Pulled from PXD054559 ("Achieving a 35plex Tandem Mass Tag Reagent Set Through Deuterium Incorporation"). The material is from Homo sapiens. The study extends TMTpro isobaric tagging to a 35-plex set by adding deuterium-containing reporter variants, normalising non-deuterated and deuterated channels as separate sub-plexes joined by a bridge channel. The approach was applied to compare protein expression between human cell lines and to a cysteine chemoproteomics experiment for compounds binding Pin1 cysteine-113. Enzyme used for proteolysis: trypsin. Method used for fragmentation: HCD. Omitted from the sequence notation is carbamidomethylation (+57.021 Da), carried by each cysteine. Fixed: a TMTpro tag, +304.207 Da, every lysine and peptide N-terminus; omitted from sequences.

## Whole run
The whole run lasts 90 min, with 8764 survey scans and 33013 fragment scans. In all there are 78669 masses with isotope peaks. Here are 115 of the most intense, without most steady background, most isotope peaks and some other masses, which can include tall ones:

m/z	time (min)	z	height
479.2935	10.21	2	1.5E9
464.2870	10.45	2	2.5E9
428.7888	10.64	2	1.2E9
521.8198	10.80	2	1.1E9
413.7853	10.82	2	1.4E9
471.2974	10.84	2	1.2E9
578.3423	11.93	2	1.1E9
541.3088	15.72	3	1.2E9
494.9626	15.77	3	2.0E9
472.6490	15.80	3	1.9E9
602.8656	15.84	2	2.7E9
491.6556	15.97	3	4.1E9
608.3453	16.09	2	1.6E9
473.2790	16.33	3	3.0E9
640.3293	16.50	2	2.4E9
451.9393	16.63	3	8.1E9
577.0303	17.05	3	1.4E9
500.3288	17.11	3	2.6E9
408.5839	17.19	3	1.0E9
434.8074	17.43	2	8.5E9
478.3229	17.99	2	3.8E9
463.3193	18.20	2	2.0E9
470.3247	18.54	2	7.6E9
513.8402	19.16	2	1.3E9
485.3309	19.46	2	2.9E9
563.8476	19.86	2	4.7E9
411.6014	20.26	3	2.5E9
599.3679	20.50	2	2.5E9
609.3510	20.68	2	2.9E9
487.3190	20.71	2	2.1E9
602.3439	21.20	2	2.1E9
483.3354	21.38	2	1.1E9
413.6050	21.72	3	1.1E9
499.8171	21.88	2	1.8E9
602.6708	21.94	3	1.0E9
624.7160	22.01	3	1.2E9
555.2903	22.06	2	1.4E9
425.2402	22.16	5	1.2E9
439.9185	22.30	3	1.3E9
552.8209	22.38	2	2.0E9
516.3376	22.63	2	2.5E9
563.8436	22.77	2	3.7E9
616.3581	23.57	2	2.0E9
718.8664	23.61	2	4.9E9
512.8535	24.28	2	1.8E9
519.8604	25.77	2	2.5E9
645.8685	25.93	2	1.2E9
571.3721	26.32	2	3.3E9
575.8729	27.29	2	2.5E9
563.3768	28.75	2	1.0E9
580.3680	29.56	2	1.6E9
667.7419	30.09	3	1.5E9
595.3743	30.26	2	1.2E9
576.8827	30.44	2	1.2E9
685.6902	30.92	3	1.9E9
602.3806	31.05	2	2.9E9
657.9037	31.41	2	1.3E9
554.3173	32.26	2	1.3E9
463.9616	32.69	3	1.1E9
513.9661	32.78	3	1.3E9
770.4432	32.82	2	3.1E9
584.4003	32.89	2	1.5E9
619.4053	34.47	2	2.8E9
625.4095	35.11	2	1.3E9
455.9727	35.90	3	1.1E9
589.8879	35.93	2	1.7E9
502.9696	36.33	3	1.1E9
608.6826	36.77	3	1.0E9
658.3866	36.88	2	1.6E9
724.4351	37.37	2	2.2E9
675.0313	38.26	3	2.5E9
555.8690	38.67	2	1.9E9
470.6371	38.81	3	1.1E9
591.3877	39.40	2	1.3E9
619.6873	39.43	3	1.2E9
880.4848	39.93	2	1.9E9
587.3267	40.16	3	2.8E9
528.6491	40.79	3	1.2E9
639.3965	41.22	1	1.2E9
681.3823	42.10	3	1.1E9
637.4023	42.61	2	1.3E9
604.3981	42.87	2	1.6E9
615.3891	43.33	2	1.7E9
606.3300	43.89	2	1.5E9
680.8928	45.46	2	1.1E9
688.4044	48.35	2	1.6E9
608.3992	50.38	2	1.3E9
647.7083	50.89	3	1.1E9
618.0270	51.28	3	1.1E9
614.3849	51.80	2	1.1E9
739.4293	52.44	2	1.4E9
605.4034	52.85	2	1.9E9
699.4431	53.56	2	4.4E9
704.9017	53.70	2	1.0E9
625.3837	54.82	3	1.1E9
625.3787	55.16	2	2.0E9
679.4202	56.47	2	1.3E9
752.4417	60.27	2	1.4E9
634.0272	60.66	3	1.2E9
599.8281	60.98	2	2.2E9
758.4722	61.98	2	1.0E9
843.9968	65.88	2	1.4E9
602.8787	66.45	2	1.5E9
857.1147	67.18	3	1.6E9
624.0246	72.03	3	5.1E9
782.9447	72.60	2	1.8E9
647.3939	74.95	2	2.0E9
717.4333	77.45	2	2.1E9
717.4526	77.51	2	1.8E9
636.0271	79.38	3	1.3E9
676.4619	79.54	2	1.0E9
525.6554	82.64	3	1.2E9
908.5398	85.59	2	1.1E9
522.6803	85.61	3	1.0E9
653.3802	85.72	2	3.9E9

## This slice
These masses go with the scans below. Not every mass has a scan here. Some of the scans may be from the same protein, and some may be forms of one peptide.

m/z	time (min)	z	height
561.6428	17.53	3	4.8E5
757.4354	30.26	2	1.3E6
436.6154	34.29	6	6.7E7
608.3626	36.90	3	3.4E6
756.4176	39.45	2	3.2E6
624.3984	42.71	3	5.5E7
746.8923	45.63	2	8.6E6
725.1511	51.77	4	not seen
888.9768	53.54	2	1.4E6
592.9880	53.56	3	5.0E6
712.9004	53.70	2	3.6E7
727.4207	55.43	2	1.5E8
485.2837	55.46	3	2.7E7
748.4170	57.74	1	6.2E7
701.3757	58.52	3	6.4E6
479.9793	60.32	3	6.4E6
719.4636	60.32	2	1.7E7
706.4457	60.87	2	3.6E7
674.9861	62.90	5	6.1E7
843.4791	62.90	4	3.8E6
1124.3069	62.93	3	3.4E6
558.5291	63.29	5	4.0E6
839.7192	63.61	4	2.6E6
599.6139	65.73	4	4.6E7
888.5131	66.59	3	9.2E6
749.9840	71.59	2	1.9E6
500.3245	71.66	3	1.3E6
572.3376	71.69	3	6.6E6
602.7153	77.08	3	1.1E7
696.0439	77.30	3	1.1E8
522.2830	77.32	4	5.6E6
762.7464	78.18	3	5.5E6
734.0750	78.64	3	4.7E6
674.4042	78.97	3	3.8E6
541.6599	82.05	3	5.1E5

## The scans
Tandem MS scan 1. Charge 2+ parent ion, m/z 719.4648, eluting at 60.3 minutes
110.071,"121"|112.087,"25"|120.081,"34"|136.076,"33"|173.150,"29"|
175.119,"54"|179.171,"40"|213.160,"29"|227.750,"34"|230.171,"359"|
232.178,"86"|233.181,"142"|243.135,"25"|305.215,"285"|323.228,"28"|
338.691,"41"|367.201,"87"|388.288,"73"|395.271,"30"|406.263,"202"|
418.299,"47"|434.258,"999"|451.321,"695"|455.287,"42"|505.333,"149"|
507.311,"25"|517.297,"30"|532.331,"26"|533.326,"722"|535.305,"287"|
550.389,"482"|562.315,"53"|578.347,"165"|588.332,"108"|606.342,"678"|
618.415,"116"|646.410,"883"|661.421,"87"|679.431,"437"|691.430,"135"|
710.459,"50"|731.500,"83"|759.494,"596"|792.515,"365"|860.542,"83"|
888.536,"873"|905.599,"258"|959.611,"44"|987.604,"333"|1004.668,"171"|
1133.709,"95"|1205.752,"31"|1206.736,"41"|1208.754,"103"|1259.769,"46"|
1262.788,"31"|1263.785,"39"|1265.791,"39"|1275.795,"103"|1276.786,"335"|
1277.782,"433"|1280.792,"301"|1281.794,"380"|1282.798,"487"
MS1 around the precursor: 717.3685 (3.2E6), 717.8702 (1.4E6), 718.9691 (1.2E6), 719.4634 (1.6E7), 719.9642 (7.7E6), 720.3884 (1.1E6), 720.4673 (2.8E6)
Fragment ions: 213.160 internal-VL, 243.135 internal-LE, 305.215 cleaved tag, 406.263 a1, 434.258 b1, 451.321 y1, 455.287 internal-VLLE, 505.333 a2, 533.326 b2, 550.389 y2, 618.415 a3, 646.410 b3, 661.421 y3-H2O, 679.431 y3, 710.459 p-H2O^2, 731.500 a4, 759.494 b4, 792.515 y4, 860.542 a5, 888.536 b5, 905.599 y5, 959.611 a6, 987.604 b6, 1004.668 y6
Peptide matches:
  EVLLEVK (confident, 99%)
Source protein: Beta-2-syntrophin (SNTB2, Q13425) (or a close relative)

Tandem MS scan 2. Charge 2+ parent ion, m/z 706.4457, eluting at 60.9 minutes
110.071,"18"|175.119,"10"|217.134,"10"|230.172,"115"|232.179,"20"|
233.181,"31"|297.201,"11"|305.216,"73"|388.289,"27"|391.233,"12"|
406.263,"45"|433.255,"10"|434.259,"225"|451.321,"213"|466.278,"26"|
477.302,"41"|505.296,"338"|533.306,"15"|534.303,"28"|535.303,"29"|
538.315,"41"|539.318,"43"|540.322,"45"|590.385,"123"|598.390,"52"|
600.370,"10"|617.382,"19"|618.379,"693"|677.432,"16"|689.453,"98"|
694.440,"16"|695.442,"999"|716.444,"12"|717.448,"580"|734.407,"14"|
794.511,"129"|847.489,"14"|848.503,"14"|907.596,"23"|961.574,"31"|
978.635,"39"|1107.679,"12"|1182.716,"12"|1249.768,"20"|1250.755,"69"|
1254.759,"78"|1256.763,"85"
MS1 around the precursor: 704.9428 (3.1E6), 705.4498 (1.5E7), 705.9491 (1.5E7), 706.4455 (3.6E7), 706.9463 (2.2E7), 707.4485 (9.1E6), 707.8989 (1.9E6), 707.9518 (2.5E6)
Fragment ions: 305.216 cleaved tag, 406.263 a1, 434.259 b1, 451.321 y1, 477.302 a2, 505.296 b2, 590.385 a3, 598.390 y2, 600.370 b3-H2O, 618.379 b3, 677.432 y3-H2O, 689.453 a4, 695.442 y3, 717.448 b4, 794.511 y4, 907.596 y5, 961.574 b6, 978.635 y6
Peptide matches:
  EALVPFK (confident, 99%)
Source protein: Protein MON2 homolog (MON2, Q7Z3U7)

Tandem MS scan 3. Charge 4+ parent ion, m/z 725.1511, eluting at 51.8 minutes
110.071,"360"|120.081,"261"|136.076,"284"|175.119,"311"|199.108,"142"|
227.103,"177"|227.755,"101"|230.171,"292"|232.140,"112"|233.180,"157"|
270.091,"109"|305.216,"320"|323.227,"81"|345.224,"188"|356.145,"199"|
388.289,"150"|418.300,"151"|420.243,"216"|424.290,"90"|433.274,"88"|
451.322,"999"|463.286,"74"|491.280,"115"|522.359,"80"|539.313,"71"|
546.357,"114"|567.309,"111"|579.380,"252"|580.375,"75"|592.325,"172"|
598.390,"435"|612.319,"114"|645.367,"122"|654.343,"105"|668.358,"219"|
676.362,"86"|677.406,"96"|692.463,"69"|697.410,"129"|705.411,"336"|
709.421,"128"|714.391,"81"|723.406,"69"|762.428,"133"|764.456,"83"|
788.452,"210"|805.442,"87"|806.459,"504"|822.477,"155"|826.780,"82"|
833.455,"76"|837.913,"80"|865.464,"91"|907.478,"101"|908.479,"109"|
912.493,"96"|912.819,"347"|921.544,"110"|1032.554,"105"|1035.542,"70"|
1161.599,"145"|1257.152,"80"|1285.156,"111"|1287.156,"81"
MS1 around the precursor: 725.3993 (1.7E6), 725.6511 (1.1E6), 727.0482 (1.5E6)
Fragment ions: none
Peptide matches: none found

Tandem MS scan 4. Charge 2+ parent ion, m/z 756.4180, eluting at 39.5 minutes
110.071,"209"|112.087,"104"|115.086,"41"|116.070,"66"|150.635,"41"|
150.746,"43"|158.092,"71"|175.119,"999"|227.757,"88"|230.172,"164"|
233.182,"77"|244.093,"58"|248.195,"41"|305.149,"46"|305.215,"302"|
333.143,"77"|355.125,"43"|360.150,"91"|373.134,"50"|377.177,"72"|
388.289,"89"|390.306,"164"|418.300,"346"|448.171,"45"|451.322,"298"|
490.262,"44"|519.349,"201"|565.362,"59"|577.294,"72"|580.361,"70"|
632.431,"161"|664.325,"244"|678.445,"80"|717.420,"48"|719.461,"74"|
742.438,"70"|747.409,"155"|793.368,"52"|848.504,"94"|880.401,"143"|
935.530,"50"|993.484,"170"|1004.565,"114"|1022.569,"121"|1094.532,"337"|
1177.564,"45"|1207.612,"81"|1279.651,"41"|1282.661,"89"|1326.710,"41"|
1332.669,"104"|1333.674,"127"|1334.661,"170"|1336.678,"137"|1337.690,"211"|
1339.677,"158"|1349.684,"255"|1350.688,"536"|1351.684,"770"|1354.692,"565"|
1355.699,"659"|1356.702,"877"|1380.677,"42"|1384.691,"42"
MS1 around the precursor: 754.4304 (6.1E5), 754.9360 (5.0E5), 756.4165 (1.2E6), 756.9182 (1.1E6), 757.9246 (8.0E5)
Fragment ions: 112.087 imm(R-NH3), 158.092 y1-NH3, 175.119 y1, 305.215 cleaved tag, 360.150 y3-NH3, 377.177 y3, 390.306 a1, 418.300 b1, 490.262 y4, 519.349 b2, 577.294 y5, 632.431 b3, 664.325 y6, 719.461 b4, 747.409 p-H2O^2, 793.368 y7, 848.504 b5, 880.401 y8, 935.530 b6, 993.484 y9, 1004.565 b7-H2O, 1022.569 b7, 1094.532 y10
Peptide matches:
  LTISESSISDR (confident, 99%)
Source protein: RING finger and SPRY domain-containing protein 1 (RSPRY1, Q96DX4)

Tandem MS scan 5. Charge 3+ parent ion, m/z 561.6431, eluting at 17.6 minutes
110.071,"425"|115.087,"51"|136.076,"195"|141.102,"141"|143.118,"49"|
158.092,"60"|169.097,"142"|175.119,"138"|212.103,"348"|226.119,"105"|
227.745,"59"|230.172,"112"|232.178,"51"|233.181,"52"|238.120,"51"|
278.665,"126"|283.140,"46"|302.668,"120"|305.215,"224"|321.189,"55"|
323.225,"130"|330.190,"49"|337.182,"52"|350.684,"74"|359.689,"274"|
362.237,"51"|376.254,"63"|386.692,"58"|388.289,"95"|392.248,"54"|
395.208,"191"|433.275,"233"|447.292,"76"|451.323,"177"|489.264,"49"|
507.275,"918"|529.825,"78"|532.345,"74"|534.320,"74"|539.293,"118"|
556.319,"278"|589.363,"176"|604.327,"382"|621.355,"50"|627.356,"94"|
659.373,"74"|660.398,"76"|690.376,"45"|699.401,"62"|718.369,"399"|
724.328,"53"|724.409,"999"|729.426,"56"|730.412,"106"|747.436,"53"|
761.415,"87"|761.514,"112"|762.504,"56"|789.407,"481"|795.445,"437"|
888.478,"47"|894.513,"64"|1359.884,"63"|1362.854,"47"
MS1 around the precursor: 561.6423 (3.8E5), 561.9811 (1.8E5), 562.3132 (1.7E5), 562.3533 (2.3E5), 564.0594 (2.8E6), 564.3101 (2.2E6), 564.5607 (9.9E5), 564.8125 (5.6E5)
Fragment ions: 141.102 internal-AP-CO, 158.092 y1-NH3, 169.097 internal-AP, 175.119 y1, 212.103 internal-PN, 226.119 internal-PQ, 278.665 y5^2, 283.140 internal-PNA, 305.215 cleaved tag, 392.248 b1, 489.264 b2-H2O, 507.275 b2, 539.293 y5-NH3, 556.319 y5, 604.327 b3, 627.356 y6, 690.376 a4, 718.369 b4, 724.409 y7, 761.415 a5, 789.407 b5, 795.445 y8, 888.478 b6, 894.513 y9
Peptide matches:
  SDPNAVAPAPQGVR (confident, 99%)
Source protein: Proline/serine-rich coiled-coil protein 1 (PSRC1, Q6PGN9)

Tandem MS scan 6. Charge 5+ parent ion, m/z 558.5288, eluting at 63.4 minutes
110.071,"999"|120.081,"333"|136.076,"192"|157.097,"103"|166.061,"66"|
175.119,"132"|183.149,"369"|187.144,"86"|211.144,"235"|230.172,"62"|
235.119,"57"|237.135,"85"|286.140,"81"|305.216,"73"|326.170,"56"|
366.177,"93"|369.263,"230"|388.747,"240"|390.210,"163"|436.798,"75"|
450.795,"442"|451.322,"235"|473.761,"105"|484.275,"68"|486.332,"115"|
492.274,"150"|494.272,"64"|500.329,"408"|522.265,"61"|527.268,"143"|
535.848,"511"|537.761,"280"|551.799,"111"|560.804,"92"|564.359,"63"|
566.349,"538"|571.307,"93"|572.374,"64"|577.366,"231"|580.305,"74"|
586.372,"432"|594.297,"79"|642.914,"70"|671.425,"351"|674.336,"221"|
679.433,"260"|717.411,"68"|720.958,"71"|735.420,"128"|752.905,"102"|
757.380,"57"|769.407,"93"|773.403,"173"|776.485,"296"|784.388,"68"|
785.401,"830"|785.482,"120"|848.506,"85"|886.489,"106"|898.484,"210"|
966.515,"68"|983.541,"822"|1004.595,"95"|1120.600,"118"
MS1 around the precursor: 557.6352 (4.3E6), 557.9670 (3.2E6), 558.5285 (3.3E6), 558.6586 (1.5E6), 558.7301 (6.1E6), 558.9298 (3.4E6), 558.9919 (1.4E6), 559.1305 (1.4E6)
Fragment ions: 110.071 imm(H), 120.081 imm(F), 136.076 imm(Y), 157.097 internal-GV, 175.119 y1, 183.149 internal-PL-CO, 211.144 internal-PL, 235.119 internal-HP, 237.135 internal-VH, 286.140 internal-GVE, 305.216 cleaved tag, 366.177 internal-EVH, 369.263 b1^2, 390.210 y3, 450.795 b2^2, 492.274 y8^2, 500.329 b3^2, 527.268 y4, 535.848 b4^2, 551.799 y9-H2O^2, 560.804 y9^2, 577.366 b5-H2O^2, 586.372 b5^2, 642.914 b6^2, 671.425 b7^2, 674.336 y5, 720.958 b8^2, 752.905 y13^2, 773.403 y6, 785.482 b9^2, 886.489 y7, 966.515 y8-NH3, 983.541 y8, 1120.600 y9
Peptide matches:
  KYVATLGVEVHPLVFHTNR (confident, 99%)
Source protein: GTP-binding nuclear protein Ran (RAN, P62826)

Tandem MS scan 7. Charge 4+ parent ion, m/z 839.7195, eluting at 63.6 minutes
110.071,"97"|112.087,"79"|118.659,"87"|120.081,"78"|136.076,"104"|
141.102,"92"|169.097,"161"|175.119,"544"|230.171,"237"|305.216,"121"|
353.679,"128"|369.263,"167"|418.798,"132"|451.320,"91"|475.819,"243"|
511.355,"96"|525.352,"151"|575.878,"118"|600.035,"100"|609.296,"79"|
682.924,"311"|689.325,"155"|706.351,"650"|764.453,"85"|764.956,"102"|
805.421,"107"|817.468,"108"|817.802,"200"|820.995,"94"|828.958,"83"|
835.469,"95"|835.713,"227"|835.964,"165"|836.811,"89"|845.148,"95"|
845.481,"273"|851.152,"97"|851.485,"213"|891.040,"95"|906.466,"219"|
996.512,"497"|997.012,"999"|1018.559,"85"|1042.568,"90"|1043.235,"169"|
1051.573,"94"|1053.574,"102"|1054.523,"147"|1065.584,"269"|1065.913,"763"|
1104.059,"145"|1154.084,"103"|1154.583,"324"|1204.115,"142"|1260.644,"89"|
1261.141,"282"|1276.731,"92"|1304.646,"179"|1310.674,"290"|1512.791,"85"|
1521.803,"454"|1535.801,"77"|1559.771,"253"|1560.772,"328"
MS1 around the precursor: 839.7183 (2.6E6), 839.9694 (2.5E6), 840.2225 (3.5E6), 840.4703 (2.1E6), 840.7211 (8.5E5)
Fragment ions: 112.087 imm(R-NH3), 120.081 imm(F), 136.076 imm(Y), 175.119 y1, 305.216 cleaved tag, 353.679 y6^2, 369.263 b1^2, 418.798 b2^2, 475.819 b3^2, 525.352 b4^2, 575.878 b5^2, 609.296 y5, 682.924 b7^2, 689.325 y6-NH3, 706.351 y6, 764.453 b8^2, 764.956 b8^2 M+1, 805.421 y7, 817.468 b17^3, 817.802 b17^3 M+1, 820.995 b9^2, 835.469 p-NH3^4, 835.713 p-NH3^4 M+1, 835.964 p-NH3^4 M+2, 851.152 b18^3, 851.485 b18^3 M+1, 906.466 y8, 996.512 y18^2, 997.012 y18^2 M+1, 1154.084 y21^2, 1260.644 y23^2, 1304.646 y12, 1559.771 y15, 1560.772 y15 M+1
Peptide matches:
  KVNVTVDYIRPASPATETVPAFSER (confident, 99%)
Source protein: Staphylococcal nuclease domain-containing protein 1 (SND1, Q7KZF4)

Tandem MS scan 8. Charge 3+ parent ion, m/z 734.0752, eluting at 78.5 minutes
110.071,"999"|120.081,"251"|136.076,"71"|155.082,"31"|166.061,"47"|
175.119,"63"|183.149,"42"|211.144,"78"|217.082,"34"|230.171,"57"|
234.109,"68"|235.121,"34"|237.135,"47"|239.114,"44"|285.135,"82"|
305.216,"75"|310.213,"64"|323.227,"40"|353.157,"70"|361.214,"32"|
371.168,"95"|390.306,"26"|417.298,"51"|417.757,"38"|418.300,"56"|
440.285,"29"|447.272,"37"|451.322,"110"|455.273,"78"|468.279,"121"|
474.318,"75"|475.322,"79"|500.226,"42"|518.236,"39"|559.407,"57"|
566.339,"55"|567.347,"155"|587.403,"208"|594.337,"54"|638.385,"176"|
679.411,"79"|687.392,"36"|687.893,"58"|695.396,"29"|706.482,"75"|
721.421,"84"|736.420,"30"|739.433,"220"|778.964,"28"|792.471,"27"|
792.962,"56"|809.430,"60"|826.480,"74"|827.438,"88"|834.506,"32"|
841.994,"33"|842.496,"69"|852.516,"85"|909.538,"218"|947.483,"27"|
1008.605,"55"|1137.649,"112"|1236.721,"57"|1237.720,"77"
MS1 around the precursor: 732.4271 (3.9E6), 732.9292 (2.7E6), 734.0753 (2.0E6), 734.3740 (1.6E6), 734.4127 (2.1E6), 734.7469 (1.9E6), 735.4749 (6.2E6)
Fragment ions: 110.071 imm(H), 120.081 imm(F), 136.076 imm(Y), 183.149 internal-PL-CO, 211.144 internal-PL, 217.082 y2-NH3, 234.109 y2, 235.121 internal-HP, 237.135 internal-VH, 239.114 internal-HT, 285.135 internal-FH, 305.216 cleaved tag, 310.213 internal-PLV, 353.157 y3-H2O, 371.168 y3, 440.285 a1, 447.272 internal-VHPL, 468.279 b1, 500.226 y4-H2O, 518.236 y4, 567.347 b2, 594.337 internal-PLVFH, 638.385 b3, 687.392 b10^2, 687.893 b10^2 M+1, 721.421 b4-H2O, 739.433 b4, 809.430 y7-H2O, 827.438 y7, 834.506 b5-H2O, 841.994 b13^2, 852.516 b5, 909.538 b6, 947.483 y8-NH3, 1008.605 b7, 1137.649 b8, 1236.721 b9, 1237.720 b9 M+1
Peptide matches:
  YVATLGVEVHPLVFHTN (confident, 99%)
Source protein: GTP-binding nuclear protein Ran (RAN, P62826)

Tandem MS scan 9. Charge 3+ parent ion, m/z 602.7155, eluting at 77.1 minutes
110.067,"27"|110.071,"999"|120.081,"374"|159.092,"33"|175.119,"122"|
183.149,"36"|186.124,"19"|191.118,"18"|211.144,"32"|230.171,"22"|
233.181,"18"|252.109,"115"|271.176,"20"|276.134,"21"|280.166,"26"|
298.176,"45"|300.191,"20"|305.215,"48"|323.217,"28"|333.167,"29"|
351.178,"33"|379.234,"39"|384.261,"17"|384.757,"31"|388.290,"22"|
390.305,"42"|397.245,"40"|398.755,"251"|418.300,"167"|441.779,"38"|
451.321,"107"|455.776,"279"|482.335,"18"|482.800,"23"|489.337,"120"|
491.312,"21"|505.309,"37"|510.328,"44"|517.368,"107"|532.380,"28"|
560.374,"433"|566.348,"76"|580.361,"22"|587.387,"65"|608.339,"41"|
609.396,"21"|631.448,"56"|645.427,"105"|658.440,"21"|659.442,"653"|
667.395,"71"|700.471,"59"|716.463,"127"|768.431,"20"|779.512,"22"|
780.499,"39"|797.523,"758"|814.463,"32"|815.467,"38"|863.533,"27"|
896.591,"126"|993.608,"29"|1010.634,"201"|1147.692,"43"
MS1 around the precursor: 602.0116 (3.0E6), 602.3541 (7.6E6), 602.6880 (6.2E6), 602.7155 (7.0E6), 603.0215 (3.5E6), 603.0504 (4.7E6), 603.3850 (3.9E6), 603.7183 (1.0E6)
Fragment ions: 110.071 imm(H), 175.119 y1, 183.149 internal-PL-CO, 211.144 internal-PL, 252.109 internal-HN, 271.176 y2-NH3, 280.166 internal-PLS-H2O, 298.176 internal-PLS, 300.191 internal-LSV, 305.215 cleaved tag, 351.178 internal-VHN, 384.261 y3-NH3, 390.305 a1, 397.245 internal-VPLS, 398.755 b5^2, 418.300 b1, 455.776 b6^2, 489.337 b2, 505.309 b7^2, 510.328 internal-PLSVL, 532.380 a3, 560.374 b3, 587.387 y5, 631.448 a4, 659.442 b4, 700.471 y6, 779.512 y7-H2O, 780.499 y7-NH3, 797.523 y7, 896.591 y8, 993.608 y9-NH3, 1010.634 y9, 1147.692 y10
Peptide matches:
  IAAVHNVPLSVLIR (confident, 99%)
Source protein: Sulfiredoxin-1 (SRXN1, Q9BYN0)

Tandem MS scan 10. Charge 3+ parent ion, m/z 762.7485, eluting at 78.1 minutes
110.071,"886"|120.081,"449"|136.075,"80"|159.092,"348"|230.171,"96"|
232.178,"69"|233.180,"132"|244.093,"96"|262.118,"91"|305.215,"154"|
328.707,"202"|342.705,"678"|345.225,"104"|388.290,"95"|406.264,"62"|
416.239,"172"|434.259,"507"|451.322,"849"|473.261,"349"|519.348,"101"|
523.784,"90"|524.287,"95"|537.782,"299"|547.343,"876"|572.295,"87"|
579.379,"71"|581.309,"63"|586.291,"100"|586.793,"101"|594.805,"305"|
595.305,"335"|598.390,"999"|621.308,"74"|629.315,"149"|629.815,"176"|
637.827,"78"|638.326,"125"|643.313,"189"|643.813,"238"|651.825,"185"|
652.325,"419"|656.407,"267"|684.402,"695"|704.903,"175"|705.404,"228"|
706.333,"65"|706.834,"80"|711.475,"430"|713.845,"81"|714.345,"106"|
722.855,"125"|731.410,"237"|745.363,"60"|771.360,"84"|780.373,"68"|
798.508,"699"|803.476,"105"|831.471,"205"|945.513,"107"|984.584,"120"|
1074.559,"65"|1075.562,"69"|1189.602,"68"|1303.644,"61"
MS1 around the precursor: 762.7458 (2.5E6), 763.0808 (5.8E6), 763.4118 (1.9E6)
Fragment ions: 110.071 imm(H), 120.081 imm(F), 159.092 imm(W), 244.093 internal-NE, 262.118 internal-FN, 305.215 cleaved tag, 342.705 b3^2, 406.264 a1, 416.239 b4^2, 434.259 b1, 451.322 y1, 473.261 b5^2, 519.348 a2, 537.782 b6^2, 547.343 b2, 586.291 b7-NH3^2, 586.793 b7-NH3^2 M+1, 594.805 b7^2, 595.305 b7^2 M+1, 598.390 y2, 643.313 b8-NH3^2, 643.813 b8-NH3^2 M+1, 651.825 b8^2, 656.407 a3, 684.402 b3, 711.475 y3, 798.508 y4, 803.476 a4, 831.471 b4, 945.513 b5, 984.584 y5, 1074.559 b6, 1075.562 b6 M+1
Peptide matches:
  ELHFNENNWSLFK (confident, 99%)
Source protein: Inactive tyrosine-protein kinase PRAG1 (PRAG1, Q86YV5)

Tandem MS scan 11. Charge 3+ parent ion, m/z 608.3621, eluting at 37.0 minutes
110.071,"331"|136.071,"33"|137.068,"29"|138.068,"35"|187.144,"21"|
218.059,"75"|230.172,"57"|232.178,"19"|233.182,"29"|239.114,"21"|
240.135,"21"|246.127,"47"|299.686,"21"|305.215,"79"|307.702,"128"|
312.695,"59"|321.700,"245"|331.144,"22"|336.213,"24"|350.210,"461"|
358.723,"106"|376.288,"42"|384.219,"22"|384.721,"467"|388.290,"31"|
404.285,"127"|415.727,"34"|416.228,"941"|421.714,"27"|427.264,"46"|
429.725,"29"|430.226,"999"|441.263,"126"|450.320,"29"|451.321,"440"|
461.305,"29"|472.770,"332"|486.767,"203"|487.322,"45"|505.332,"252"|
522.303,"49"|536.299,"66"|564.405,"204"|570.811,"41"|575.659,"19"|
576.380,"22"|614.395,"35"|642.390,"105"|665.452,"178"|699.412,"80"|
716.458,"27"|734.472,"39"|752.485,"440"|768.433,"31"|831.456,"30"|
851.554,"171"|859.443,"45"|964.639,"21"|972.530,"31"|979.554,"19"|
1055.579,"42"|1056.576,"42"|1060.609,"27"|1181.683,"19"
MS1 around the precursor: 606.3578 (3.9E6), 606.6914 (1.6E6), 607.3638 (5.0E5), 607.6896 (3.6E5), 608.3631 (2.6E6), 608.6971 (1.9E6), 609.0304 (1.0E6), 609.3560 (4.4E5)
Fragment ions: 110.071 imm(H), 218.059 internal-GC, 239.114 internal-TH, 305.215 cleaved tag, 312.695 b3-H2O^2, 321.700 b3^2, 331.144 internal-GCI, 350.210 b4^2, 376.288 a1, 404.285 b1, 430.226 b5^2, 451.321 y1, 486.767 b6^2, 487.322 b2-H2O, 505.332 b2, 536.299 b7^2, 564.405 y2, 570.811 b8-H2O^2, 614.395 a3, 642.390 b3, 665.452 y3, 699.412 b4, 734.472 y4-H2O, 752.485 y4, 851.554 y5, 859.443 b5, 964.639 y6, 972.530 b6, 1181.683 y8
Peptide matches:
  VTHGCIVSTIK (confident, 99%)
Source protein: Sarcolemmal membrane-associated protein (SLMAP, Q14BN4)

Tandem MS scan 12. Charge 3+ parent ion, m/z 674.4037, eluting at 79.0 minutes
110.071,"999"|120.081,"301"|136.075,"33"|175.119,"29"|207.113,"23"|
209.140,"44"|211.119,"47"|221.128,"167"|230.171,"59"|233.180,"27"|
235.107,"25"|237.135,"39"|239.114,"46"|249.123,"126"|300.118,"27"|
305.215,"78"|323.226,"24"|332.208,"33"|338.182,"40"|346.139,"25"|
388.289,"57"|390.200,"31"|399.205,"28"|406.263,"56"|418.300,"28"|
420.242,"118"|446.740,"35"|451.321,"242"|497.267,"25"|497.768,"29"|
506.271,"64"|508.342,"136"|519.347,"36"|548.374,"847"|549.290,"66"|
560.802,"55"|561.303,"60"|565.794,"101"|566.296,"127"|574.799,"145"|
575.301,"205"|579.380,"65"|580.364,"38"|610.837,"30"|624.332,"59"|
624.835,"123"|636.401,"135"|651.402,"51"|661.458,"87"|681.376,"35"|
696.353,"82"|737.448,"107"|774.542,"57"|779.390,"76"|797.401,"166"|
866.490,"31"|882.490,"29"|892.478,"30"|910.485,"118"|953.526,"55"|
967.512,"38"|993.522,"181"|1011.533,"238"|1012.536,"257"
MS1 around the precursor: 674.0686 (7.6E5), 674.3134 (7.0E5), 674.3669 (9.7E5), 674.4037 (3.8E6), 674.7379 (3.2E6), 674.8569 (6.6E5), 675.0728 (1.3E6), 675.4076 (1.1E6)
Fragment ions: 110.071 imm(H), 120.081 imm(F), 209.140 internal-HV-CO, 211.119 internal-TH-CO, 221.128 internal-FT-CO, 237.135 internal-HV, 239.114 internal-TH, 249.123 internal-FT, 305.215 cleaved tag, 338.182 internal-THV, 420.242 b1, 451.321 y1, 548.374 y2, 549.290 b2, 565.794 b7-H2O^2, 566.296 b7-H2O^2 M+1, 574.799 b7^2, 575.301 b7^2 M+1, 624.332 b8^2, 661.458 y3, 696.353 b3, 774.542 y4, 779.390 b4-H2O, 797.401 b4, 882.490 a5, 892.478 b5-H2O, 910.485 b5, 993.522 b6-H2O, 1011.533 b6, 1012.536 b6 M+1
Peptide matches:
  N[Deamidated]EFTITHVLIPK (confident, 99%)
Source protein: STAM-binding protein (STAMBP, O95630)

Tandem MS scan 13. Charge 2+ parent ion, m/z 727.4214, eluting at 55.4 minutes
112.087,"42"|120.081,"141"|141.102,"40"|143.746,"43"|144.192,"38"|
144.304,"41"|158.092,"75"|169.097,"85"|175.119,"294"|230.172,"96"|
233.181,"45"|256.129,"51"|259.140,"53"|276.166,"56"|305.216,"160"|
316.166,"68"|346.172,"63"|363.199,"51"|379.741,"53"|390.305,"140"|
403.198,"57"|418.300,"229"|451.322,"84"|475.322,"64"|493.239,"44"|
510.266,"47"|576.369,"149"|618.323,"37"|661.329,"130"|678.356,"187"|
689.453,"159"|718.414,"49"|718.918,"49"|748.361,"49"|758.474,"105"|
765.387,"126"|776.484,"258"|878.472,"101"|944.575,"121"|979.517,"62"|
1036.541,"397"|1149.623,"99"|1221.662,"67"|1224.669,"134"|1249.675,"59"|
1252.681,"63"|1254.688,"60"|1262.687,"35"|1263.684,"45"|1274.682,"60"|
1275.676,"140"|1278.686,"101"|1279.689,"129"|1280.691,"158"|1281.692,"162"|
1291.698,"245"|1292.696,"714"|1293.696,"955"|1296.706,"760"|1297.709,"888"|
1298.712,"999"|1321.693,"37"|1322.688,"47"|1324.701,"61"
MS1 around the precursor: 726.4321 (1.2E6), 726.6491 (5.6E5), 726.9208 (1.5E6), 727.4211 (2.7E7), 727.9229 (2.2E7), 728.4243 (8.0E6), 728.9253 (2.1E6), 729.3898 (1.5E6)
Fragment ions: 112.087 imm(R-NH3), 120.081 imm(F), 158.092 y1-NH3, 175.119 y1, 256.129 internal-SPA, 259.140 y2-NH3, 276.166 y2, 305.216 cleaved tag, 316.166 internal-PAF, 346.172 y3-NH3, 363.199 y3, 390.305 a1, 403.198 internal-SPAF, 418.300 b1, 475.322 b2, 493.239 y4-NH3, 510.266 y4, 576.369 b3, 661.329 y6-NH3, 678.356 y6, 689.453 b4, 718.414 p-H2O^2, 718.918 p-H2O^2 M+1, 748.361 y7-NH3, 758.474 b5-H2O, 765.387 y7, 776.484 b5, 878.472 y8, 944.575 b7, 979.517 y9, 1036.541 y10
Peptide matches:
  LGTLSPAFSTR (confident, 99%)
Source protein: Staphylococcal nuclease domain-containing protein 1 (SND1, Q7KZF4)

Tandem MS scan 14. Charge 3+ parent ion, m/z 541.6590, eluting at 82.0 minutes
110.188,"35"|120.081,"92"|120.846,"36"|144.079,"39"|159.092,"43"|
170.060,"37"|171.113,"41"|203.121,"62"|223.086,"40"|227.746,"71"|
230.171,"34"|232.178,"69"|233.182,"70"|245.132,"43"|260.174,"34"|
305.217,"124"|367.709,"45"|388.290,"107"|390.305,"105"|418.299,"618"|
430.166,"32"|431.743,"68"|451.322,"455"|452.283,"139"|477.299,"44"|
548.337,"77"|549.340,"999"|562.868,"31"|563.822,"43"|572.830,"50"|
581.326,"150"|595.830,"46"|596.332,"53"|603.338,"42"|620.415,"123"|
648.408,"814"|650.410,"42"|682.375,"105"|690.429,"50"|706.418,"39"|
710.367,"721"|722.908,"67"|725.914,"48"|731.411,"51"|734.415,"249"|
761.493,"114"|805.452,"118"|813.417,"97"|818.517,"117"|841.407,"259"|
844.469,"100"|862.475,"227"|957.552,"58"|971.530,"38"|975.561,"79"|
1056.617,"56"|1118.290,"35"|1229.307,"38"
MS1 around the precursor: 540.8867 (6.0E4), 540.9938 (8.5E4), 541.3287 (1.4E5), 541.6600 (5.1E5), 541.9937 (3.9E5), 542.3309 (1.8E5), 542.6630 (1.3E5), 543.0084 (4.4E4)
Fragment ions: 159.092 imm(W), 171.113 internal-LG, 305.217 cleaved tag, 367.709 y3^2, 390.305 a1, 418.299 b1, 431.743 y5^2, 451.322 y1, 549.340 b2, 603.338 y8^2, 620.415 a3, 648.408 b3, 734.415 y3, 761.493 b4, 805.452 y4, 818.517 b5, 862.475 y5, 975.561 y6
Peptide matches:
  IMVLGAN[Ammonia-loss]WK (leaning, 75%)
Source protein: SEC14-like protein 2 (SEC14L2, O76054), if the peptide is right

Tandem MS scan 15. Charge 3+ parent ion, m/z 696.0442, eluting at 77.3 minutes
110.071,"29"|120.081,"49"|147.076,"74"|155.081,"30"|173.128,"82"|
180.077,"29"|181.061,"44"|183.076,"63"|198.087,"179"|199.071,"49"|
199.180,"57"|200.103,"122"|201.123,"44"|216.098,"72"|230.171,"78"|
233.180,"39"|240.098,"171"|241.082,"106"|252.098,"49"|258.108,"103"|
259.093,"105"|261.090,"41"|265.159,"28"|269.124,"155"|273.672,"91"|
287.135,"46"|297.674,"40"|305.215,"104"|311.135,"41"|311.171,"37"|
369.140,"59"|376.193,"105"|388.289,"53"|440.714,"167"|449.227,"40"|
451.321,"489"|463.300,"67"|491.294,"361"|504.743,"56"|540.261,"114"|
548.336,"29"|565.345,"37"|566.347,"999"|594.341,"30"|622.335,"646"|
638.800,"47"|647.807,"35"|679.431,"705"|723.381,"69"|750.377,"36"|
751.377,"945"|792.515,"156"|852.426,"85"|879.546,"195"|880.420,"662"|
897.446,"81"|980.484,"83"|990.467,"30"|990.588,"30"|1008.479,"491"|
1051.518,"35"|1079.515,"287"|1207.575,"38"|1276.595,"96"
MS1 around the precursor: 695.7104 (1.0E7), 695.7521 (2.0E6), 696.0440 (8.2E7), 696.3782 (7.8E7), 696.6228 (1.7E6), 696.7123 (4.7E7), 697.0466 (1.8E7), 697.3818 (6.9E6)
Fragment ions: 173.128 internal-SL-CO, 198.087 internal-QS-H2O, 200.103 internal-QA, 201.123 internal-SL, 216.098 internal-QS, 240.098 internal-EQ-H2O, 241.082 internal-EE-H2O, 258.108 internal-EQ, 259.093 internal-EE, 261.090 internal-ME, 269.124 internal-AQS-H2O, 287.135 internal-AQS, 305.215 cleaved tag, 451.321 y1, 463.300 a1, 491.294 b1, 548.336 y2-H2O, 566.347 y2, 594.341 a2, 622.335 b2, 679.431 y3, 723.381 a3, 751.377 b3, 792.515 y4, 852.426 a4, 879.546 y5, 880.420 b4, 980.484 a5, 990.467 b5-H2O, 990.588 y6-NH3, 1008.479 b5, 1051.518 a6, 1079.515 b6, 1207.575 b7, 1276.595 b8-H2O
Peptide matches:
  WMEEQAQSLIDK (confident, 99%)
Source protein: U1 small nuclear ribonucleoprotein C (SNRPC, P09234)

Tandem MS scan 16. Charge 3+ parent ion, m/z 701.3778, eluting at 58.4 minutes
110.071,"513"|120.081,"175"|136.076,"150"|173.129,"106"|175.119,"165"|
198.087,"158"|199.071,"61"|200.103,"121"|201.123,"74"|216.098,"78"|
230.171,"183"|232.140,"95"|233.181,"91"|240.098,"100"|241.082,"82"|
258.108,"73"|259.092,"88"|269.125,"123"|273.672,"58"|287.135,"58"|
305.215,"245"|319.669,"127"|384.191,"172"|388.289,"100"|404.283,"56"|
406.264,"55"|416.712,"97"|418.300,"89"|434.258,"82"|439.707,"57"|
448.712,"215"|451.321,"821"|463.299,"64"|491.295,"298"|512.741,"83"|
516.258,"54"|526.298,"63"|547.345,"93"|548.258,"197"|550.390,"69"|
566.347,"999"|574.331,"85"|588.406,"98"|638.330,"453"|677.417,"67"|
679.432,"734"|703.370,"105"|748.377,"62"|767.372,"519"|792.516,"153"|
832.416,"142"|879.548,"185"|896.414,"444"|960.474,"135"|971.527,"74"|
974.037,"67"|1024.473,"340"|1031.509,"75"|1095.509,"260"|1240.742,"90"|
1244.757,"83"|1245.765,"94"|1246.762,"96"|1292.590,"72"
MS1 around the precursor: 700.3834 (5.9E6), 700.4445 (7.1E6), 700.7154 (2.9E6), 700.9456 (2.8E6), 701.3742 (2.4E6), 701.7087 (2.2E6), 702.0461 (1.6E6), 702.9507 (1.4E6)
Against scan 15, the neutral mass is about 16.00 Da heavier. The peaks in common include scan 15's b1, y1, y2, y3, y4 and y5. Shifted by that mass: scan 15's b2 to 638.330, b3 to 767.372, b4 to 896.414, b5 to 1024.473, b6 to 1095.509.
Fragment ions: 173.129 internal-SL-CO, 198.087 internal-QS-H2O, 200.103 internal-QA, 201.123 internal-SL, 216.098 internal-QS, 240.098 internal-EQ-H2O, 241.082 internal-EE-H2O, 258.108 internal-EQ, 259.092 internal-EE, 269.125 internal-AQS-H2O, 287.135 internal-AQS, 305.215 cleaved tag, 451.321 y1, 463.299 a1, 491.295 b1, 566.347 y2, 574.331 b2-CH4SO, 638.330 b2, 679.432 y3, 703.370 b3-CH4SO, 767.372 b3, 792.516 y4, 832.416 b4-CH4SO, 879.548 y5, 896.414 b4, 960.474 b5-CH4SO, 1024.473 b5, 1031.509 b6-CH4SO, 1095.509 b6, 1292.590 b8-H2O
Peptide matches:
  WM[Oxidation]EEQAQSLIDK (confident, 99%)
Source protein: U1 small nuclear ribonucleoprotein C (SNRPC, P09234)

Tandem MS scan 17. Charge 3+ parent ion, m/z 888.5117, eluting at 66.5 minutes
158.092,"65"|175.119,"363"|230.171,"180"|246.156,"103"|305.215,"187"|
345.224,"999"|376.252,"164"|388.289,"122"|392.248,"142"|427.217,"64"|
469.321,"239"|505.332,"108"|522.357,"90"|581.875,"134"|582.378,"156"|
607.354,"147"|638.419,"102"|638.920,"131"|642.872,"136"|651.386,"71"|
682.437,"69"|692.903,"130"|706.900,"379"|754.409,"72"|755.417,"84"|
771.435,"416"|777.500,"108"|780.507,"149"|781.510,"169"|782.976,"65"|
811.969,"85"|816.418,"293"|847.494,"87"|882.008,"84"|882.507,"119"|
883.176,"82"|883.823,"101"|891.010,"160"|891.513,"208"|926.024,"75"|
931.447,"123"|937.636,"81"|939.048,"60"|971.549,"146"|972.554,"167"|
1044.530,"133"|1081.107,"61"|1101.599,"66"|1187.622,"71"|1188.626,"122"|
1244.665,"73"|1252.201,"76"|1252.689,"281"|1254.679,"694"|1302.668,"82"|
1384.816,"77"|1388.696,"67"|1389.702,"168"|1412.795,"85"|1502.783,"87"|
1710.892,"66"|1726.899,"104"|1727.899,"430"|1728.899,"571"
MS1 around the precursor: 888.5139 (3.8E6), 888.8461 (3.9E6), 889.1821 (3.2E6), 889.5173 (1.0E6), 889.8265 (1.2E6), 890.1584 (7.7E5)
Fragment ions: 158.092 y1-NH3, 175.119 y1, 305.215 cleaved tag, 345.224 y3, 392.248 b1, 427.217 internal-ESIP, 469.321 b3^2, 505.332 b2, 581.875 b6^2, 582.378 b6^2 M+1, 638.419 b7^2, 638.920 b7^2 M+1, 754.409 y7-NH3, 771.435 y7, 882.008 b12-NH3^2, 882.507 p-H2O^3, 937.636 b3, 971.549 y9, 972.554 y9 M+1, 1187.622 y11, 1388.696 y13, 1726.899 y17
Peptide matches:
  SLKPGALSNSESIPTIDGLR (confident, 99%)
Source protein: STAM-binding protein (STAMBP, O95630)

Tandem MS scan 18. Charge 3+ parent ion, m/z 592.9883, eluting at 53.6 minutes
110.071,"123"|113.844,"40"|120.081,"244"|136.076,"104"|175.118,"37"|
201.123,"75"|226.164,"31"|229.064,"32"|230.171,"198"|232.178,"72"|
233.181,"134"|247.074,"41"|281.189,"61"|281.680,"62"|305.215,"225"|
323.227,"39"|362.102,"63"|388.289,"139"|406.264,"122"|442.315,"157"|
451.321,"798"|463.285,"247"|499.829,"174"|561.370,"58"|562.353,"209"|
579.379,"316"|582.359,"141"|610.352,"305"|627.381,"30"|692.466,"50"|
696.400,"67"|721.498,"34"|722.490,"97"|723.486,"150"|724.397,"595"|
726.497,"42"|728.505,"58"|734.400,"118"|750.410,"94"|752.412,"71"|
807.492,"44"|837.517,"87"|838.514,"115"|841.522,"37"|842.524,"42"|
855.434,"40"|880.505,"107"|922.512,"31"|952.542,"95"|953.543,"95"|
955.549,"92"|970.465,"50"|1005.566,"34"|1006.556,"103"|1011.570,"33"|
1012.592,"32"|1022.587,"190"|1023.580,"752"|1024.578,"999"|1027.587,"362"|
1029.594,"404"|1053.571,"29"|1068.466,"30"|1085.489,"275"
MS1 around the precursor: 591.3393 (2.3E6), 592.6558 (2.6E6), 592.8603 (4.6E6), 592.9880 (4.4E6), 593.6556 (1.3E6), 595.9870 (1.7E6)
Fragment ions: 120.081 imm(F), 226.164 y1^2, 281.680 y2-NH3^2, 305.215 cleaved tag, 362.102 internal-MDD, 406.264 b1, 451.321 y1, 463.285 b2, 561.370 y2-H2O, 562.353 y2-NH3, 579.379 y2, 582.359 a3, 610.352 b3, 692.466 y3, 696.400 a4, 724.397 b4, 807.492 y4, 855.434 b5, 922.512 y5, 970.465 b6, 1068.466 b7-NH3, 1085.489 b7
Peptide matches:
  TGFNMDDLQK (confident, 99%)
Source protein: Protein MON2 homolog (MON2, Q7Z3U7)

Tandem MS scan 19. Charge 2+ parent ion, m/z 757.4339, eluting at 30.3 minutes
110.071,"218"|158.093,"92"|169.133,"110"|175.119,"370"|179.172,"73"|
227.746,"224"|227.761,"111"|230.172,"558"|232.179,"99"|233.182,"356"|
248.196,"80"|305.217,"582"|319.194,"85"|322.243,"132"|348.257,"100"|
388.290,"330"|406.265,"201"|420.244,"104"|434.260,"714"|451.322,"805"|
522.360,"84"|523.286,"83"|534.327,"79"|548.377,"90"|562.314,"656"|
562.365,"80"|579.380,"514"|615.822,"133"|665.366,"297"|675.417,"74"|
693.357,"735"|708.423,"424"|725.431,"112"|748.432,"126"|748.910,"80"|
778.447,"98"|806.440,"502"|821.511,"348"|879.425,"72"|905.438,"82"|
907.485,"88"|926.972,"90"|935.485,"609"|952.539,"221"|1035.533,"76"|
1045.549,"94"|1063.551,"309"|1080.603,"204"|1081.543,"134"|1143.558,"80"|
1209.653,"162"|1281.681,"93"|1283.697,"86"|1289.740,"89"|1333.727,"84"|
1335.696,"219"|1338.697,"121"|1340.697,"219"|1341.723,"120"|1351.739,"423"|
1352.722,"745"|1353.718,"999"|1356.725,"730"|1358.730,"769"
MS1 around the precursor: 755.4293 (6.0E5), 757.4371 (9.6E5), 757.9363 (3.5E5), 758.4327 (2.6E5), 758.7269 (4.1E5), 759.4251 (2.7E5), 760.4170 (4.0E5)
Fragment ions: 305.217 cleaved tag, 406.265 a1, 434.260 b1, 451.322 y1, 534.327 a2, 562.314 b2, 579.380 y2, 665.366 a3, 693.357 b3, 708.423 y3, 748.432 p-H2O^2, 748.910 p-NH3^2, 778.447 a4, 806.440 b4, 821.511 y4, 907.485 a5, 935.485 b5, 952.539 y5, 1045.549 b6-H2O, 1063.551 b6, 1080.603 y6
Peptide matches:
  EQMLEQK (confident, 99%)
Source protein: Sarcolemmal membrane-associated protein (SLMAP, Q14BN4)

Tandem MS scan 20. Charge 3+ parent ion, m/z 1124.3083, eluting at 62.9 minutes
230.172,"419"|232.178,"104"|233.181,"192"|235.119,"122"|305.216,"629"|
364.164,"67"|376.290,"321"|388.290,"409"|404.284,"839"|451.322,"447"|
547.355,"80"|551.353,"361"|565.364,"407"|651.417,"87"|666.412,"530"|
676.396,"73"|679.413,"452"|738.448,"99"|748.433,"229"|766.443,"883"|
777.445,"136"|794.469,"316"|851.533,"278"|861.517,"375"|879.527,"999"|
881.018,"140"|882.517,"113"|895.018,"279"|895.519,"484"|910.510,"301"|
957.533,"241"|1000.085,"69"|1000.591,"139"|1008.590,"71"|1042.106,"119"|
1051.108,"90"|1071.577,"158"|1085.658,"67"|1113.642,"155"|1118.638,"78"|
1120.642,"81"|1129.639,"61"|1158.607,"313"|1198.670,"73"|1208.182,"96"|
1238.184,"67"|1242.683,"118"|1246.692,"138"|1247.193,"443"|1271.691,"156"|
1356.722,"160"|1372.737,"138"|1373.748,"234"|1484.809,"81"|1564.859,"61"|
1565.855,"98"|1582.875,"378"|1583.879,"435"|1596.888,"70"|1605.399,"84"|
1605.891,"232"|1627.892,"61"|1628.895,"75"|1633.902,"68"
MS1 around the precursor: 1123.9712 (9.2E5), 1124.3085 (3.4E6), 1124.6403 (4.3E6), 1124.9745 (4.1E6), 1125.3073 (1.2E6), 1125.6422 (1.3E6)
Fragment ions: 235.119 internal-PH, 305.216 cleaved tag, 364.164 internal-PHE, 376.290 a1, 404.284 b1, 451.322 y1, 547.355 y2-H2O, 551.353 b2, 565.364 y2, 651.417 a3, 666.412 y3, 676.396 internal-ENK, 679.413 b3, 738.448 a4, 748.433 b4-H2O, 766.443 b4, 777.445 y4-NH3, 794.469 y4, 851.533 a5, 861.517 b5-H2O, 879.527 b5, 895.018 b10^2, 895.519 b10^2 M+1, 910.510 internal-PHENK, 957.533 y5, 1000.085 b12^2, 1000.591 b12^2 M+1, 1042.106 b13-NH3^2, 1071.577 y6, 1113.642 b7, 1118.638 p-NH3^3, 1120.642 y14-H2O^2, 1129.639 y14^2, 1158.607 y7, 1238.184 y16-NH3^2, 1242.683 b8, 1246.692 y16^2, 1271.691 y8, 1356.722 b9, 1372.737 y9, 1564.859 y11-H2O, 1565.855 y11-NH3, 1582.875 y11, 1583.879 y11 M+1
Peptide matches:
  VFQSLPHENKPLTLSNYQTNK (confident, 99%)
Source protein: Cystatin-B (CSTB, P04080)

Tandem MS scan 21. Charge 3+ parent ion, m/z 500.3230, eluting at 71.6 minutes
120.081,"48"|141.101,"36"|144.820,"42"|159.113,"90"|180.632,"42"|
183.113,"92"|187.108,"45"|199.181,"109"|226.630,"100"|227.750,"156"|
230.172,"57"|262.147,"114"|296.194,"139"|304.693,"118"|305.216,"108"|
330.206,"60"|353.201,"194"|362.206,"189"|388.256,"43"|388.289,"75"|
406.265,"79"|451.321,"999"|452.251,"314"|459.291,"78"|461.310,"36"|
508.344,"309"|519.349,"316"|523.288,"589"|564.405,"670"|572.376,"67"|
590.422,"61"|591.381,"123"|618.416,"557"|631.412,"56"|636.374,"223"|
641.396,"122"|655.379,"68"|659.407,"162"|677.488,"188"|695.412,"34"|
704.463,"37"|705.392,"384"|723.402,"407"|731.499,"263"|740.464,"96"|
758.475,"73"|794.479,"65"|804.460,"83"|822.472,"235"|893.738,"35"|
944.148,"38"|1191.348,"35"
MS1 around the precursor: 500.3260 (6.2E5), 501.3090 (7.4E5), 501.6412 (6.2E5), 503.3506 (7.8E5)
Fragment ions: 159.113 internal-SV-CO, 187.108 internal-SV, 305.216 cleaved tag, 451.321 y1, 452.251 b1, 459.291 b2-CH4SO, 523.288 b2, 564.405 y2, 572.376 b3-CH4SO, 636.374 b3, 659.407 b4-CH4SO, 677.488 y3, 695.412 a4, 705.392 b4-H2O, 723.402 b4, 758.475 b5-CH4SO, 794.479 a5, 804.460 b5-H2O, 822.472 b5
Peptide matches:
  M[Oxidation]ALSVLLK (confident, 99%)
Source protein: Protein MON2 homolog (MON2, Q7Z3U7)

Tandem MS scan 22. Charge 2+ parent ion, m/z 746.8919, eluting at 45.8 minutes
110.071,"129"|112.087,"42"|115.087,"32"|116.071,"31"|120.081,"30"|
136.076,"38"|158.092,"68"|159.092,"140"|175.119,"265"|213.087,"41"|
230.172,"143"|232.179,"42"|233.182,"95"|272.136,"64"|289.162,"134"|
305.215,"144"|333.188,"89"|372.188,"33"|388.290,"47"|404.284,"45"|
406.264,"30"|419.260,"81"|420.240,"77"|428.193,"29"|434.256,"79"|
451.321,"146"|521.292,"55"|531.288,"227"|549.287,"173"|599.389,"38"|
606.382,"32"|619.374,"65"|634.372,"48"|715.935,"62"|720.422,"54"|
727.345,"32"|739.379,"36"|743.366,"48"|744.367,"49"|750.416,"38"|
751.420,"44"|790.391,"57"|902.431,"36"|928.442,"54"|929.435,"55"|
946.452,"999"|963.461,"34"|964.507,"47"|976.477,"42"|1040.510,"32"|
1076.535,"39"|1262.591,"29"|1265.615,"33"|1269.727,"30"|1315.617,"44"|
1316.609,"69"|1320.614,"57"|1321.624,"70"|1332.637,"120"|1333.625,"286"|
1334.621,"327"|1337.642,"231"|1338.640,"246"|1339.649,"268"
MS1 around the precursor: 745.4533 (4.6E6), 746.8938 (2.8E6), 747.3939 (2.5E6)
Fragment ions: 112.087 imm(R-NH3), 158.092 y1-NH3, 175.119 y1, 272.136 y2-NH3, 289.162 y2, 305.215 cleaved tag, 372.188 y6^2, 419.260 b1, 531.288 y4, 619.374 b3, 743.366 y6, 750.416 b4
Peptide matches:
  NLSMPDLENR (confident, 99%)
Source protein: Beta-2-syntrophin (SNTB2, Q13425)

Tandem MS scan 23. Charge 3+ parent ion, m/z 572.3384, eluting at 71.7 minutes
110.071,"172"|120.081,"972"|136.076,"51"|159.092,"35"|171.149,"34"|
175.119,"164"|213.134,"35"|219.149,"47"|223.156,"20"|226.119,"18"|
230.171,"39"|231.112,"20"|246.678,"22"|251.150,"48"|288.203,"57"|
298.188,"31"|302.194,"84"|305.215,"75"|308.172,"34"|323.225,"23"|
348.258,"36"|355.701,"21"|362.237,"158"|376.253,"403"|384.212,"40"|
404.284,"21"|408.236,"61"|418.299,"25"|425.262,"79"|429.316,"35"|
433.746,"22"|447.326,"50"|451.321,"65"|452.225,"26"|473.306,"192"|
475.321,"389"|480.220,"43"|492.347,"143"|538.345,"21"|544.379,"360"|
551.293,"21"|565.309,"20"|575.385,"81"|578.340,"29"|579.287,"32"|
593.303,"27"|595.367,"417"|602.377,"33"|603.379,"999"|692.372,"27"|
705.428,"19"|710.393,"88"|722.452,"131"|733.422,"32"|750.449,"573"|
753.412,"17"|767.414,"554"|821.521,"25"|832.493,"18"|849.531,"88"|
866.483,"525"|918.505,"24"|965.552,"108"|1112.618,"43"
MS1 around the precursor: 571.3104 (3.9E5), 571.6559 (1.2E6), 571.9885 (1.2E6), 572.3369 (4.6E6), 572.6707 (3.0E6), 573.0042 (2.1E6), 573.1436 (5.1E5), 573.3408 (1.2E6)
Fragment ions: 110.071 imm(H), 120.081 imm(F), 175.119 y1, 213.134 y3^2, 223.156 internal-LH-CO, 251.150 internal-LH, 288.203 y2, 298.188 y5^2, 305.215 cleaved tag, 308.172 internal-GLH, 355.701 y6^2, 362.237 b1, 384.212 y7^2, 408.236 y3-NH3, 425.262 y3, 433.746 y8^2, 447.326 a2, 475.321 b2, 538.345 y4, 575.385 a3, 578.340 y5-NH3, 595.367 y5, 603.379 b3, 710.393 y6, 722.452 a4, 733.422 b4-NH3, 750.449 b4, 767.414 y7, 832.493 b5-NH3, 866.483 y8, 965.552 y9, 1112.618 y10
Peptide matches:
  GLQFVVGDGLHLR (confident, 99%)
Source protein: E3 ubiquitin-protein ligase E3D (UBE3D, Q7Z6J8)

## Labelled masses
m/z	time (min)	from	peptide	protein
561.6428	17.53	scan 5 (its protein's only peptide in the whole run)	SDPNAVAPAPQGVR	PSRC1 (rests on one peptide)
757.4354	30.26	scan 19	EQMLEQK	SLMAP
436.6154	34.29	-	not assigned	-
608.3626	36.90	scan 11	VTHGCIVSTIK	SLMAP
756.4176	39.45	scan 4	LTISESSISDR	RSPRY1
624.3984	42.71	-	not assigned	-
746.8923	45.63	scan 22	NLSMPDLENR	SNTB2
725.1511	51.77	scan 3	not assigned	-
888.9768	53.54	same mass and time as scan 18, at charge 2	TGFNMDDLQK	MON2
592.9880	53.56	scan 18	TGFNMDDLQK	MON2
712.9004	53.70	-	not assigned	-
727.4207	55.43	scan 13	LGTLSPAFSTR	SND1
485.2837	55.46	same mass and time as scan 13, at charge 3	LGTLSPAFSTR	SND1
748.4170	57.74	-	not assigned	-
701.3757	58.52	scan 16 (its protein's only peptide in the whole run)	WM[Oxidation]EEQAQSLIDK	SNRPC (rests on one peptide)
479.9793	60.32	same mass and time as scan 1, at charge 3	EVLLEVK	SNTB2 (or a close relative)
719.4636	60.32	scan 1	EVLLEVK	SNTB2 (or a close relative)
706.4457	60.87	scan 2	EALVPFK	MON2
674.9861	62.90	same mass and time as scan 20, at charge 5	VFQSLPHENKPLTLSNYQTNK	CSTB
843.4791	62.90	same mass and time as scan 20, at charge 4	VFQSLPHENKPLTLSNYQTNK	CSTB
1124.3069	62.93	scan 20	VFQSLPHENKPLTLSNYQTNK	CSTB
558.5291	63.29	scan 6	KYVATLGVEVHPLVFHTNR	RAN
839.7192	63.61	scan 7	KVNVTVDYIRPASPATETVPAFSER	SND1
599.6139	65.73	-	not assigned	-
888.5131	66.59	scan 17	SLKPGALSNSESIPTIDGLR	STAMBP
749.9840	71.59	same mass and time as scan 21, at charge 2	M[Oxidation]ALSVLLK	MON2
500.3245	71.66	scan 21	M[Oxidation]ALSVLLK	MON2
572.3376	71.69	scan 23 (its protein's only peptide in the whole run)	GLQFVVGDGLHLR	UBE3D (rests on one peptide)
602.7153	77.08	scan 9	IAAVHNVPLSVLIR	SRXN1
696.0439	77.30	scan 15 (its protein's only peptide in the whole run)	WMEEQAQSLIDK	SNRPC (rests on one peptide)
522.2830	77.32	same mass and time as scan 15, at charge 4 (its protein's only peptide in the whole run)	WMEEQAQSLIDK	SNRPC (rests on one peptide)
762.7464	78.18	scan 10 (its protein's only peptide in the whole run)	ELHFNENNWSLFK	PRAG1 (rests on one peptide)
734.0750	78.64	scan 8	YVATLGVEVHPLVFHTN	RAN
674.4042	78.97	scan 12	N[Deamidated]EFTITHVLIPK	STAMBP
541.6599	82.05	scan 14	IMVLGAN[Ammonia-loss]WK (uncertain)	SEC14L2, if the peptide is right

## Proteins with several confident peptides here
- Scans 1 and 22: 2 peptides of Beta-2-syntrophin (SNTB2, Q13425). These scans cover residues 189-195 and 256-265 of its 540 residues. 1 of the peptides could also come from a close relative.
- Scans 2, 18 and 21: 3 peptides of Protein MON2 homolog (MON2, Q7Z3U7). These scans cover residues 1289-1298, 1606-1613 and 1696-1702 of its 1717 residues.
- Scans 6 and 8: 2 peptides of GTP-binding nuclear protein Ran (RAN, P62826). These scans cover residues 38-56 of its 216 residues.
- Scans 7 and 13: 2 peptides of Staphylococcal nuclease domain-containing protein 1 (SND1, Q7KZF4). These scans cover residues 414-438 and 777-787 of its 910 residues.
- Scans 11 and 19: 2 peptides of Sarcolemmal membrane-associated protein (SLMAP, Q14BN4). These scans cover residues 116-126 and 179-185 of its 828 residues.
- Scans 12 and 17: 2 peptides of STAM-binding protein (STAMBP, O95630). These scans cover residues 236-255 and 292-303 of its 424 residues.